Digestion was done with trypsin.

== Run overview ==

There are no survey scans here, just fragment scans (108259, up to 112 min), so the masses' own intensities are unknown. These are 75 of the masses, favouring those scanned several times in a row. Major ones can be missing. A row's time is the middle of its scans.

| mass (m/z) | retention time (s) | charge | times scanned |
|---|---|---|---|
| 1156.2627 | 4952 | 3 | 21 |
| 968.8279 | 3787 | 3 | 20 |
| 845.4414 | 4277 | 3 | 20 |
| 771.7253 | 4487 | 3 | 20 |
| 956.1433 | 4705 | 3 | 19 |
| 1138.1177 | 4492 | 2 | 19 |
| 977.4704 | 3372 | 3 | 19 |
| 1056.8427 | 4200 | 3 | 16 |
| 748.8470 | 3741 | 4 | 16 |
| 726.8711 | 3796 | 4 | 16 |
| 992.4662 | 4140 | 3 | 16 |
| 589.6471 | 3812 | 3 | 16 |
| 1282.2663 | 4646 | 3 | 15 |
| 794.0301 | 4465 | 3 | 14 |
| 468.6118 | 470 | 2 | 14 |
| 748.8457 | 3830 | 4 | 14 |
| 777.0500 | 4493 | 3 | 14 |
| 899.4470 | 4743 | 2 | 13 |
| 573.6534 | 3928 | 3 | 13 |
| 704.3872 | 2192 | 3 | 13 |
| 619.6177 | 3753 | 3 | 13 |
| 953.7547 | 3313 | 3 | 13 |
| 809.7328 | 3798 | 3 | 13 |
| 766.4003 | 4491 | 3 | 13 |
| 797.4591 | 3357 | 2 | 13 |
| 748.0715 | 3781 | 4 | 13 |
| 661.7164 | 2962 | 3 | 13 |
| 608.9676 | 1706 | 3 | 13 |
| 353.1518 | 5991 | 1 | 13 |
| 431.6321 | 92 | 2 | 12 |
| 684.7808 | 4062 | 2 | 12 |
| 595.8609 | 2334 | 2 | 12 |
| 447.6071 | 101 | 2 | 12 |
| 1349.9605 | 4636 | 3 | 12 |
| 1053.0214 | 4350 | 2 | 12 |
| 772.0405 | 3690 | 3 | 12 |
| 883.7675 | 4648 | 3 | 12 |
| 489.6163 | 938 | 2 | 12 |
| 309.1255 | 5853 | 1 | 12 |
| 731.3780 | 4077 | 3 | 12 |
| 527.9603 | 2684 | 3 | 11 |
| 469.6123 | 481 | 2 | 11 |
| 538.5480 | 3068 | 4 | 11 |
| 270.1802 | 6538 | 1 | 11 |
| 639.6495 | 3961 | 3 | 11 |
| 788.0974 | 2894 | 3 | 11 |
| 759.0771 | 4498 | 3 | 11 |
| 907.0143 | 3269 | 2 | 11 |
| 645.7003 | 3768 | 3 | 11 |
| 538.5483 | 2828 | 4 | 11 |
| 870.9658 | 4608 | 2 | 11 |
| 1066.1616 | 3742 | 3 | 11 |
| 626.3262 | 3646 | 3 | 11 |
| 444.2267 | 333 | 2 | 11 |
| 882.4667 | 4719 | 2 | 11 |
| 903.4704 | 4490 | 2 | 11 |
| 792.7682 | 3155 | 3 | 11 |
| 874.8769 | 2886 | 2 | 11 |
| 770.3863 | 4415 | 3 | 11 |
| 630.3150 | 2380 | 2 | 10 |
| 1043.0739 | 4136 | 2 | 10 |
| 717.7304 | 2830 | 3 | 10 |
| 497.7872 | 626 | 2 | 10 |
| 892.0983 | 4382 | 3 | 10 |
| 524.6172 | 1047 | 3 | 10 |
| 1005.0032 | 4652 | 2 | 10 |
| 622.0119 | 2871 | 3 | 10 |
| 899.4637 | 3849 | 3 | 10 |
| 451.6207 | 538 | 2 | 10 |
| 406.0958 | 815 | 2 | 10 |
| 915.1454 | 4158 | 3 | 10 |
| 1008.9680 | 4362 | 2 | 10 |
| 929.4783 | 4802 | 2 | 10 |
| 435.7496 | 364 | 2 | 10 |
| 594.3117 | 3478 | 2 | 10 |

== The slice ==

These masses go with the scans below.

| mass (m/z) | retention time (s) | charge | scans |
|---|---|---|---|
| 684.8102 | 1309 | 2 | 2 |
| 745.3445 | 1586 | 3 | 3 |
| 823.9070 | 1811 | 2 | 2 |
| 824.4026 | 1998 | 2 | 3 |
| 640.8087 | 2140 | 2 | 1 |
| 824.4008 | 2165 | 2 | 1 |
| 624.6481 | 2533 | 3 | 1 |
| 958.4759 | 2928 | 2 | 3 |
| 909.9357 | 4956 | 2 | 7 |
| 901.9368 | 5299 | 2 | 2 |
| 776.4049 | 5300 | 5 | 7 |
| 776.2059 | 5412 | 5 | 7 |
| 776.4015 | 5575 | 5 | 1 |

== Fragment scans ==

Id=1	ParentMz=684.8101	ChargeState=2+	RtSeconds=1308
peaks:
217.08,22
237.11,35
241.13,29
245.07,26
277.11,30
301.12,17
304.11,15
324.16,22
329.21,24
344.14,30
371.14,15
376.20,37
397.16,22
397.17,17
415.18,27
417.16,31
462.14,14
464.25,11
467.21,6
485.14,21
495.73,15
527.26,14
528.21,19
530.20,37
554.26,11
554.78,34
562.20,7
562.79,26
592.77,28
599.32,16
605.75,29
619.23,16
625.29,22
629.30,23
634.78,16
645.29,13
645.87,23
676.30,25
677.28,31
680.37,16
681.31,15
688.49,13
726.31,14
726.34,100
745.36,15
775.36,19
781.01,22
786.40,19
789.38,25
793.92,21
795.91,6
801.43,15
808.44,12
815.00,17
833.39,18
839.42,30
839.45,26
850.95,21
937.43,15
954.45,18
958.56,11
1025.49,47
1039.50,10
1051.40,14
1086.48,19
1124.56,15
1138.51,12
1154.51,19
Match: DEVADITYSNNK
Probability: 0.99
Fragment matches: 344.14 -> b3; 397.17 -> b4-H2O; 415.18 -> b4; 562.79 -> y10(2+); 625.29 -> y5; 676.30 -> precursor-NH3(2+); 726.34 -> y6; 839.42 -> y7; 937.43 -> y8-NH3; 954.45 -> y8; 1025.49 -> y9; 1124.56 -> y10

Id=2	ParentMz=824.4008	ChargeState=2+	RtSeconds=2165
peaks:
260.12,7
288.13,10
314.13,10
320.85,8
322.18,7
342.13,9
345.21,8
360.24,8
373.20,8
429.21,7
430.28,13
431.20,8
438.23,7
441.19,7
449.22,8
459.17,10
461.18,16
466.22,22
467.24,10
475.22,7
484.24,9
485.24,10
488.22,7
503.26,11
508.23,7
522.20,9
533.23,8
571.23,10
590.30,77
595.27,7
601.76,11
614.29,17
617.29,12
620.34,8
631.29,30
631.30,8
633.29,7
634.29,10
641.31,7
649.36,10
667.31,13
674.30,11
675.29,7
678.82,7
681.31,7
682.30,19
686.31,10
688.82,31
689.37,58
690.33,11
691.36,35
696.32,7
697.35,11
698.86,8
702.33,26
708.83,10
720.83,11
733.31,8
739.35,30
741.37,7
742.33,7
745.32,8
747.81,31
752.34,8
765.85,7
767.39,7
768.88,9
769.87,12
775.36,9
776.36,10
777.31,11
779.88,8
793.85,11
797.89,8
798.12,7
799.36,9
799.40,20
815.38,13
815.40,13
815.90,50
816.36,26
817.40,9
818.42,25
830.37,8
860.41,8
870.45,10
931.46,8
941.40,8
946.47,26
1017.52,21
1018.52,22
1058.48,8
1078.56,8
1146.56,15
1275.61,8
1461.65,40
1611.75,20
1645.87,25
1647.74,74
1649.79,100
Match: VATTEQ[Deamidated]AQEVC[Carbamidomethyl]AAIR
Probability: 0.99
Fragment matches: 345.21 -> a4; 373.20 -> b4; 430.28 -> y4; 461.18 -> int TTEQ[Deamidated]; 484.24 -> b5-H2O; 590.30 -> y5; 631.29 -> b6; 688.82 -> y12(2+); 689.37 -> y6; 702.33 -> b7; 739.35 -> y13(2+); 765.85 -> y14-H2O(2+); 815.40 -> precursor-H2O(2+); 815.90 -> precursor-NH3(2+); 818.42 -> y7; 830.37 -> b8; 941.40 -> b9-H2O; 946.47 -> y8; 1017.52 -> y9; 1018.52 -> y9 iso1; 1058.48 -> b10; 1146.56 -> y10; 1275.61 -> y11

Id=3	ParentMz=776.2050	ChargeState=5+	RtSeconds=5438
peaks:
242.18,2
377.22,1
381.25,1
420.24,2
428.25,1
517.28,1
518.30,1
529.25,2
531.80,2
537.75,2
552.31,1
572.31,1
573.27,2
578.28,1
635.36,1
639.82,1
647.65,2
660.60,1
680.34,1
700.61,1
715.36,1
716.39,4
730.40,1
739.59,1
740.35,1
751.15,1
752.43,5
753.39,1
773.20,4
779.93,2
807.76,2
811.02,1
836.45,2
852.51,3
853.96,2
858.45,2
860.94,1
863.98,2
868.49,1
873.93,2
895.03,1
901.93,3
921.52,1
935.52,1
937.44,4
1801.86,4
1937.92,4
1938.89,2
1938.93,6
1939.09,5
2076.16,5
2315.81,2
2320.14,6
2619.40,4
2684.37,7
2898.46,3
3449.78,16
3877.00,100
Match: DALKPNLVQTLEHVPAIVHGGPFANIAHGC[Carbamidomethyl]NSVTATK
Probability: 0.90
Fragment matches: 381.25 -> int VPAI; 420.24 -> y4; 428.25 -> b4; 531.80 -> b10-H2O(2+); 537.75 -> y10(2+); 573.27 -> y11(2+); 730.40 -> b13(2+); 752.43 -> b7; 779.93 -> b14(2+); 863.98 -> b16(2+); 937.44 -> y9; 1801.86 -> y18; 1938.93 -> y19; 1939.09 -> b18; 2076.16 -> b19; 2619.40 -> b25; 2684.37 -> y26; 2898.46 -> y28; 3449.78 -> y33; 3877.00 -> precursor

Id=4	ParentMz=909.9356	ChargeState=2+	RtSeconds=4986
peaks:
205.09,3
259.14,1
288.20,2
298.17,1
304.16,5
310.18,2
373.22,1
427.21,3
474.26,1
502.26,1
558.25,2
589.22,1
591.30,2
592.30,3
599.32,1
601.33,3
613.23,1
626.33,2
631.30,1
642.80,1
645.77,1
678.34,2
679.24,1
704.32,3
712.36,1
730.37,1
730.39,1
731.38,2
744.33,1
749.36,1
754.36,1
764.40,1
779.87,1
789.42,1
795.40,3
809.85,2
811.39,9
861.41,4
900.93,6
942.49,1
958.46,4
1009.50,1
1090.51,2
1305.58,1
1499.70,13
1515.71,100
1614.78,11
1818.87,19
Match: GFVPLSEM[Oxidation]FGYATDLR
Probability: 0.90
Fragment matches: 205.09 -> b2; 288.20 -> y2; 304.16 -> b3; 427.21 -> int PLSE; 601.33 -> b6; 712.36 -> b7-H2O; 730.37 -> b7; 749.36 -> y13-H2O(2+); 795.40 -> y7; 900.93 -> precursor-H2O(2+); 1305.58 -> y11; 1515.71 -> y13; 1614.78 -> y14; 1818.87 -> precursor

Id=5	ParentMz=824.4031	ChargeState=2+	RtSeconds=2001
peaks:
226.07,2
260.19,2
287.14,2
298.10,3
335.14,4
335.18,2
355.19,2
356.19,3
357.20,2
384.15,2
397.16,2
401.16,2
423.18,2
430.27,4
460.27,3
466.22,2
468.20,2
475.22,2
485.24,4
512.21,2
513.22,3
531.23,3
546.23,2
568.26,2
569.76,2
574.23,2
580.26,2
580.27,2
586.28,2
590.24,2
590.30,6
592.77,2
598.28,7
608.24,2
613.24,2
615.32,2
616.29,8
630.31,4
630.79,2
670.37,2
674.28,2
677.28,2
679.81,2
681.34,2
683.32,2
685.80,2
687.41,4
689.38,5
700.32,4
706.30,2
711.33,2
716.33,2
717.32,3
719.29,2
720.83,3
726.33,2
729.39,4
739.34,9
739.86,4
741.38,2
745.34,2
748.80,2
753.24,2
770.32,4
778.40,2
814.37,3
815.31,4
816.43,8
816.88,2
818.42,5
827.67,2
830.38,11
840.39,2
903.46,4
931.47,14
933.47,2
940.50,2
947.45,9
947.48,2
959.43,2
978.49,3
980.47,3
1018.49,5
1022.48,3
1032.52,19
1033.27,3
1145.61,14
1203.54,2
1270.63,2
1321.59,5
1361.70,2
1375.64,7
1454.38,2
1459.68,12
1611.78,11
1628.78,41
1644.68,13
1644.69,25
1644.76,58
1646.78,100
Same precursor as scan 2, but 3 min earlier. A modification may sit on another residue here, which would move the fragments between the two sites. The peaks in common include scan 2's b8, y5, y6, y7 and y13(2+).
Match: VATTEQAQ[Deamidated]EVC[Carbamidomethyl]AAIR
Probability: 0.70
Fragment matches: 355.19 -> b4-H2O; 590.30 -> y5; 630.31 -> b6; 679.81 -> y12-H2O(2+); 689.38 -> y6; 739.34 -> y13(2+); 818.42 -> y7; 830.38 -> b8; 947.45 -> y8; 959.43 -> b9; 1018.49 -> y9; 1459.68 -> y13-H2O

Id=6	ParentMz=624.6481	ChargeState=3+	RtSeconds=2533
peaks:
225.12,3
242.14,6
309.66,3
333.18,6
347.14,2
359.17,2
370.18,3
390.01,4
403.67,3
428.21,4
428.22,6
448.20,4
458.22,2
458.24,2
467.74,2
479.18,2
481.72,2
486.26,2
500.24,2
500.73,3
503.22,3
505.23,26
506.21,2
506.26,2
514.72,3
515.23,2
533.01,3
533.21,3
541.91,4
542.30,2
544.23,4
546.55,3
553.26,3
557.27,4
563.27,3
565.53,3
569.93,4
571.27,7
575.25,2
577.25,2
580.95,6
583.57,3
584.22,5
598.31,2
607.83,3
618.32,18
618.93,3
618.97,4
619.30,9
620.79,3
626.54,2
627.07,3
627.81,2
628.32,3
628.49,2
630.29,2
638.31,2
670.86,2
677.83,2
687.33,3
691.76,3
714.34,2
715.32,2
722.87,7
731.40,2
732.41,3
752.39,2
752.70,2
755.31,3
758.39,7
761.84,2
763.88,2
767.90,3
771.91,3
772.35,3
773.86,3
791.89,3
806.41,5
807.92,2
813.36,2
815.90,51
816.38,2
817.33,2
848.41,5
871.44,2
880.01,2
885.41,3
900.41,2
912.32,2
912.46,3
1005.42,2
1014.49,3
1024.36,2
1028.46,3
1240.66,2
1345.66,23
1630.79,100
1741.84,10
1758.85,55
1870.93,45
Match: IQDAVAREEELLGDTGR
Probability: 0.99
Fragment matches: 225.12 -> b2-NH3; 309.66 -> y6(2+); 428.21 -> b4; 505.23 -> y5; 544.23 -> int REEE; 571.27 -> b10(2+); 598.31 -> b6; 618.32 -> y6; 618.97 -> precursor-NH3(3+); 619.30 -> b11-NH3(2+); 627.81 -> b11(2+); 722.87 -> y13(2+); 731.40 -> y7; 758.39 -> y14(2+); 815.90 -> y15(2+); 1345.66 -> y12; 1630.79 -> y15; 1741.84 -> y16-NH3; 1758.85 -> y16

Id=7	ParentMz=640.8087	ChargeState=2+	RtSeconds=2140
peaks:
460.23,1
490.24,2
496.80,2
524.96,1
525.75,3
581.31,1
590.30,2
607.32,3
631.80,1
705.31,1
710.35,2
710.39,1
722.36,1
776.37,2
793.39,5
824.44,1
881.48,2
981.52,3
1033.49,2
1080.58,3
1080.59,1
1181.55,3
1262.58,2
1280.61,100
Match: VMAWADEFRR
Probability: 0.99
Fragment matches: 490.24 -> y7(2+); 525.75 -> y8(2+); 590.30 -> y4-NH3; 607.32 -> y4; 631.80 -> precursor-H2O(2+); 705.31 -> y5-NH3; 722.36 -> y5; 776.37 -> y6-NH3; 793.39 -> y6; 1033.49 -> y8-NH3; 1181.55 -> y9; 1280.61 -> precursor

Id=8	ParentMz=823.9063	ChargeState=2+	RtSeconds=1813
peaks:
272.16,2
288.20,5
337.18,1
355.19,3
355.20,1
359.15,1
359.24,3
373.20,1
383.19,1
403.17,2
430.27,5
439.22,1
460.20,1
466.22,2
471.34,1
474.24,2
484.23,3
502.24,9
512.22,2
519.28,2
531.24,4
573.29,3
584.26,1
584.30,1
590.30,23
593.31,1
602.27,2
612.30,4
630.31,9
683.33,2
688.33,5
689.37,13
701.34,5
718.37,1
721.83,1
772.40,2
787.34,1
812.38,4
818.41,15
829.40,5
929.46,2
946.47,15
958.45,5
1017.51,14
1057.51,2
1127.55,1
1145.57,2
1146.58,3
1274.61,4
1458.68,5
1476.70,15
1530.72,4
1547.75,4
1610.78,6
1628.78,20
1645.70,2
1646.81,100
Compared with scan 2, the neutral mass is about 0.99 Da lighter. The peaks in common include scan 2's b4, y4, y5, y6, y7, y8 and y9. Moved by the same mass: that scan's b6 to 630.31, b7 to 701.34, b10 to 1057.51, y10 to 1145.57, y11 to 1274.61.
Match: VATTEQAQEVC[Carbamidomethyl]AAIR
Probability: 0.99
Fragment matches: 272.16 -> b3; 288.20 -> y2; 355.20 -> b4-H2O; 359.24 -> y3; 373.20 -> b4; 430.27 -> y4; 460.20 -> int TTEQ; 484.23 -> b5-H2O; 502.24 -> b5; 573.29 -> y10(2+); 590.30 -> y5; 612.30 -> b6-H2O; 630.31 -> b6; 683.33 -> b7-H2O; 688.33 -> y12(2+); 689.37 -> y6; 701.34 -> b7; 812.38 -> b8-NH3; 818.41 -> y7; 829.40 -> b8; 929.46 -> y8-NH3; 946.47 -> y8; 958.45 -> b9; 1017.51 -> y9; 1057.51 -> b10; 1127.55 -> y10-H2O; 1145.57 -> y10; 1146.58 -> y10 iso1; 1274.61 -> y11; 1458.68 -> y13-H2O; 1476.70 -> y13; 1530.72 -> y14-NH3; 1547.75 -> y14; 1646.81 -> precursor

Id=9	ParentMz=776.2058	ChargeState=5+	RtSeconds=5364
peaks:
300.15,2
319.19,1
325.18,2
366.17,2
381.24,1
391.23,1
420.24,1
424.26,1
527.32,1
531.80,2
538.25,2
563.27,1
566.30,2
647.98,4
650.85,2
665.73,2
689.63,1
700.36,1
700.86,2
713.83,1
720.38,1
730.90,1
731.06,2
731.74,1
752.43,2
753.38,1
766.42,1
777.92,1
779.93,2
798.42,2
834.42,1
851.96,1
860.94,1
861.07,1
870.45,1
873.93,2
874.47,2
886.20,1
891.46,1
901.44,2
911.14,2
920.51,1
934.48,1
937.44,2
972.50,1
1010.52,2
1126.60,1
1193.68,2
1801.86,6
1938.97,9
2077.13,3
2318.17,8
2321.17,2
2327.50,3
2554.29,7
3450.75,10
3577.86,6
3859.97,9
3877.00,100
The same precursor as scan 3. The peaks in common include that scan's b7, b14(2+), y4, y9 and y18.
Match: DALKPNLVQTLEHVPAIVHGGPFANIAHGC[Carbamidomethyl]NSVTATK
Probability: 0.90
Fragment matches: 300.15 -> b3; 420.24 -> y4; 531.80 -> b10-H2O(2+); 713.83 -> y14-NH3(2+); 720.38 -> y7; 752.43 -> b7; 779.93 -> b14(2+); 901.44 -> y18(2+); 920.51 -> b17(2+); 937.44 -> y9; 1193.68 -> b11; 1801.86 -> y18; 3577.86 -> y34; 3877.00 -> precursor

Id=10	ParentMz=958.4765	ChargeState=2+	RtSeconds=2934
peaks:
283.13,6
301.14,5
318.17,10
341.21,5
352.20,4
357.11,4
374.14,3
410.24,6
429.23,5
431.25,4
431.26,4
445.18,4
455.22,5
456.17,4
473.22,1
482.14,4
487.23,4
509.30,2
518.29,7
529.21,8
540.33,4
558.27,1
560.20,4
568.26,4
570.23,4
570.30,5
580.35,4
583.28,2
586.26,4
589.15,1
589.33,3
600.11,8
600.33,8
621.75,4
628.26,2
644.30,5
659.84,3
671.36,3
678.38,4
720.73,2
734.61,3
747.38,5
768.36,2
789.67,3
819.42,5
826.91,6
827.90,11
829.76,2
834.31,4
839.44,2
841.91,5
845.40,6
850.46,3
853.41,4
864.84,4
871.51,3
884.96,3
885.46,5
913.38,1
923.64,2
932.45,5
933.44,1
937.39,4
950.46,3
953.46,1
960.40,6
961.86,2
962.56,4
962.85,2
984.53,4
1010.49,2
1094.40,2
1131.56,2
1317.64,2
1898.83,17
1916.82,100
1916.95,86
Match: LINC[Carbamidomethyl]VADVVNNDASINGK
Probability: 0.90
Fragment matches: 318.17 -> y3; 341.21 -> b3; 431.26 -> y4; 518.29 -> y5; 583.28 -> b5-NH3; 589.33 -> y6; 600.33 -> b5; 671.36 -> b6; 845.40 -> y16(2+); 885.46 -> b8; 932.45 -> y9; 984.53 -> b9

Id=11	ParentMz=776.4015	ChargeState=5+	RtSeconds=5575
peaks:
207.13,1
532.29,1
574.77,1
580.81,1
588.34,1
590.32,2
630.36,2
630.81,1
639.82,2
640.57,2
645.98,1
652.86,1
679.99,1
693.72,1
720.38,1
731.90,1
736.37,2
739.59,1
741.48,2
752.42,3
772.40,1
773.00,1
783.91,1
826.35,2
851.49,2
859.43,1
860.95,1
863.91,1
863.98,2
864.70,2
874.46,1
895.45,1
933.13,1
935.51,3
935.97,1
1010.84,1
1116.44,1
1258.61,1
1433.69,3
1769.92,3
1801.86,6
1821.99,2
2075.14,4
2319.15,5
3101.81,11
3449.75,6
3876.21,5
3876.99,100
Match: DALKPNLVQTLEHVPAIVHGGPFANIAHGC[Carbamidomethyl]NSVTATK as its M+1 isotope
Probability: 0.80
Other contenders: DALKPNLVQ[Deamidated]TLEHVPAIVHGGPFANIAHGC[Carbamidomethyl]NSVTATK (0.10)
Fragment matches for the first candidate: 532.29 -> b10-NH3(2+); 588.34 -> b11-H2O(2+); 652.86 -> b12-H2O(2+); 679.99 -> y20(3+); 720.38 -> y7; 752.42 -> b7; 851.49 -> b8; 863.91 -> y17-H2O(2+); 863.98 -> b16(2+); 895.45 -> y26(3+); 933.13 -> y27(3+); 1258.61 -> y12; 1801.86 -> y18; 1821.99 -> b17-H2O; 2319.15 -> y23; 3449.75 -> y33; 3876.99 -> precursor

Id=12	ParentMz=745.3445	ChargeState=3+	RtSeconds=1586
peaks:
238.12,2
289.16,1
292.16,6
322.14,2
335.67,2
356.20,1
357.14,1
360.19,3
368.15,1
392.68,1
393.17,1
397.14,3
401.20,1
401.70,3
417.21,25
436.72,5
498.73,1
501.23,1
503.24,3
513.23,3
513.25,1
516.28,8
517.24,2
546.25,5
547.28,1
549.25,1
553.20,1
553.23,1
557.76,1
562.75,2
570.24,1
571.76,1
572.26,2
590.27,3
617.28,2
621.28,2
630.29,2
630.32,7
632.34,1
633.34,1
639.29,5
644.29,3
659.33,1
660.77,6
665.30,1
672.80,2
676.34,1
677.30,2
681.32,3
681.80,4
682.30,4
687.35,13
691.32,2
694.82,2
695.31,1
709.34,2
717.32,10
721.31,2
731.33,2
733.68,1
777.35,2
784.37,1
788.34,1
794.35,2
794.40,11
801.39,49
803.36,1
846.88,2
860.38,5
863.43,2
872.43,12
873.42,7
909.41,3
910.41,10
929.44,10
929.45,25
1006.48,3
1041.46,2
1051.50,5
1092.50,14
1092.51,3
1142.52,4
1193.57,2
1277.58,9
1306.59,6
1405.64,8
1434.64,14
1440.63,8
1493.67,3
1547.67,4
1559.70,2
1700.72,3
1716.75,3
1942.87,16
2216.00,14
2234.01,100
Match: no confident match

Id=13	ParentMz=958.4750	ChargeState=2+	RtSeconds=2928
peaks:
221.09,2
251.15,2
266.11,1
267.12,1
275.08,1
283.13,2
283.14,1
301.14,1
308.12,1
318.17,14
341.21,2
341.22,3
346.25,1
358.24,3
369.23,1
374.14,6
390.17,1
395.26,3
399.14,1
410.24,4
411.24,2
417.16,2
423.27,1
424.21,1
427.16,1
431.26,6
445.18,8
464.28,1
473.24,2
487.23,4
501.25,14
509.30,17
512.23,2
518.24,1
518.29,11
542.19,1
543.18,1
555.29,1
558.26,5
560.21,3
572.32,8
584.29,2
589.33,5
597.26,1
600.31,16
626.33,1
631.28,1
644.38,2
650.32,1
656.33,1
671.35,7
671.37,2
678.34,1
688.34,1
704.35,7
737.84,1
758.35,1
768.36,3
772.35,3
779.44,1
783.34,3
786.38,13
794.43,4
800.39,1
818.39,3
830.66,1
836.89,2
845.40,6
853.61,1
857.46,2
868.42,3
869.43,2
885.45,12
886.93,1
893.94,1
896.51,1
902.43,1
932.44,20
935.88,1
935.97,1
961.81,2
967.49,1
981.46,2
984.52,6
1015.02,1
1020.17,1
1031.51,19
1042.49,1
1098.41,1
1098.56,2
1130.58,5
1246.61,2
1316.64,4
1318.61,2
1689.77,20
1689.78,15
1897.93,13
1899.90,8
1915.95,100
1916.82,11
Same precursor as scan 10 and at about the same time. Recurring here: that scan's b8, b9, y3, y4, y5, y6, y9 and y16(2+).
Match: LINC[Carbamidomethyl]VADVVNNDASINGK
Probability: 0.99
Fragment matches: 318.17 -> y3; 341.22 -> b3; 431.26 -> y4; 487.23 -> int INC[Carbamidomethyl]V; 501.25 -> b4; 518.29 -> y5; 572.32 -> a5; 589.33 -> y6; 600.31 -> b5; 650.32 -> y13-NH3(2+); 671.35 -> b6; 704.35 -> y7; 768.36 -> b7-H2O; 786.38 -> b7; 800.39 -> y8-H2O; 818.39 -> y8; 836.89 -> y16-NH3(2+); 845.40 -> y16(2+); 857.46 -> a8; 868.42 -> b8-NH3; 885.45 -> b8; 932.44 -> y9; 967.49 -> b9-NH3; 984.52 -> b9; 1031.51 -> y10; 1098.56 -> b10; 1130.58 -> y11; 1316.64 -> y13; 1689.78 -> y16; 1915.95 -> precursor

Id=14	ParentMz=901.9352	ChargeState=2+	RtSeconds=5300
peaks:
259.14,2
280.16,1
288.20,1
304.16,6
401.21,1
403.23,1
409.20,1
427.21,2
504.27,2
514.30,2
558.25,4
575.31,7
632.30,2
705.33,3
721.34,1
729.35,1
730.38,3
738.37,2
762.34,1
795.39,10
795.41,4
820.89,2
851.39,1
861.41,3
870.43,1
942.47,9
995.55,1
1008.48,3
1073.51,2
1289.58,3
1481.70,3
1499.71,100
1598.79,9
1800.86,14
Against scan 4, the neutral mass is about 16.00 Da lighter. The peaks in common include that scan's b3, b7, y2 and y7. Moved by the same mass: scan 4's y11 to 1289.58, y13 to 1499.71, y14 to 1598.79.
Match: GFVPLSEMFGYATDLR
Probability: 0.99
Fragment matches: 288.20 -> y2; 304.16 -> b3; 401.21 -> b4; 403.23 -> y3; 427.21 -> int PLSE; 504.27 -> y4; 514.30 -> b5; 558.25 -> int PLSEM; 575.31 -> y5; 705.33 -> int PLSEMF; 721.34 -> y6-NH3; 730.38 -> b7; 738.37 -> y6; 795.39 -> y7; 861.41 -> b8; 942.47 -> y8; 1008.48 -> b9; 1073.51 -> y9; 1289.58 -> y11; 1481.70 -> y13-H2O; 1499.71 -> y13; 1598.79 -> y14

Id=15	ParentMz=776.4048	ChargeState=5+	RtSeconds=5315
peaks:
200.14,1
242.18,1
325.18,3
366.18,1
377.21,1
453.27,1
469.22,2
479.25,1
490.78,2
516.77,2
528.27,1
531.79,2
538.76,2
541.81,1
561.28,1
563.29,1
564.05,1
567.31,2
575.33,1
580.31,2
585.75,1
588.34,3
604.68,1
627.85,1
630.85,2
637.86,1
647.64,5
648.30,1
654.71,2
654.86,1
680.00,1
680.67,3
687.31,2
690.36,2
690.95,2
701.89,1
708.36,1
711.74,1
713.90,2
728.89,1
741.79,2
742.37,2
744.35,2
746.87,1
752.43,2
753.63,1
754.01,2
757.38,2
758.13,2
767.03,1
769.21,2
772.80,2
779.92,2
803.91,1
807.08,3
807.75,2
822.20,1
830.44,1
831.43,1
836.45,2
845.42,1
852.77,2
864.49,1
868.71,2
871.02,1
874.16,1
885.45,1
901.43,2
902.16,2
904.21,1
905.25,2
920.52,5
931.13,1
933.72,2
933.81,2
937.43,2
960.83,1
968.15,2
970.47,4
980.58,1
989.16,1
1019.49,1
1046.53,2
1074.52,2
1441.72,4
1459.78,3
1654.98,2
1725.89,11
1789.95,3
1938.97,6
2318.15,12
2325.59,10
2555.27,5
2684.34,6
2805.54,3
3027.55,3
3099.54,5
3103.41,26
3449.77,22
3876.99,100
Match: DALKPNLVQTLEHVPAIVHGGPFANIAHGC[Carbamidomethyl]NSVTATK as its M+1 isotope
Probability: 0.65
Fragment matches: 469.22 -> y9(2+); 531.79 -> b10-H2O(2+); 563.29 -> y16(3+); 588.34 -> y6-H2O; 680.00 -> y20(3+); 711.74 -> b20(3+); 752.43 -> b7; 772.80 -> precursor-NH3(5+); 779.92 -> b14(2+); 901.43 -> y18(2+); 920.52 -> b17(2+); 937.43 -> y9; 1019.49 -> y20(2+); 1074.52 -> y10; 1459.78 -> b13; 2555.27 -> y25; 2684.34 -> y26; 3449.77 -> y33; 3876.99 -> precursor

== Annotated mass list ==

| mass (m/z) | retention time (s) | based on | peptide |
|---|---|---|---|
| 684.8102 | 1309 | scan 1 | DEVADITYSNNK |
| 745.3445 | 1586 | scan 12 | unknown |
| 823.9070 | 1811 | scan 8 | VATTEQAQEVC[Carbamidomethyl]AAIR |
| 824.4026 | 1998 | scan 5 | VATTEQAQ[Deamidated]EVC[Carbamidomethyl]AAIR (uncertain) |
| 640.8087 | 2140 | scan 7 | VMAWADEFRR |
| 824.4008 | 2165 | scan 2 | VATTEQ[Deamidated]AQEVC[Carbamidomethyl]AAIR |
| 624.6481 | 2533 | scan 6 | IQDAVAREEELLGDTGR |
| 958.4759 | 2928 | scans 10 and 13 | LINC[Carbamidomethyl]VADVVNNDASINGK |
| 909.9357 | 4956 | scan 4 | GFVPLSEM[Oxidation]FGYATDLR |
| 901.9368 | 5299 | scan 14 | GFVPLSEMFGYATDLR |
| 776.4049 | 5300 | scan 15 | DALKPNLVQTLEHVPAIVHGGPFANIAHGC[Carbamidomethyl]NSVTATK as its M+1 isotope (uncertain) |
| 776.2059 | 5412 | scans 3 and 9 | DALKPNLVQTLEHVPAIVHGGPFANIAHGC[Carbamidomethyl]NSVTATK |
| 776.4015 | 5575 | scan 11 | DALKPNLVQTLEHVPAIVHGGPFANIAHGC[Carbamidomethyl]NSVTATK as its M+1 isotope (modification uncertain) |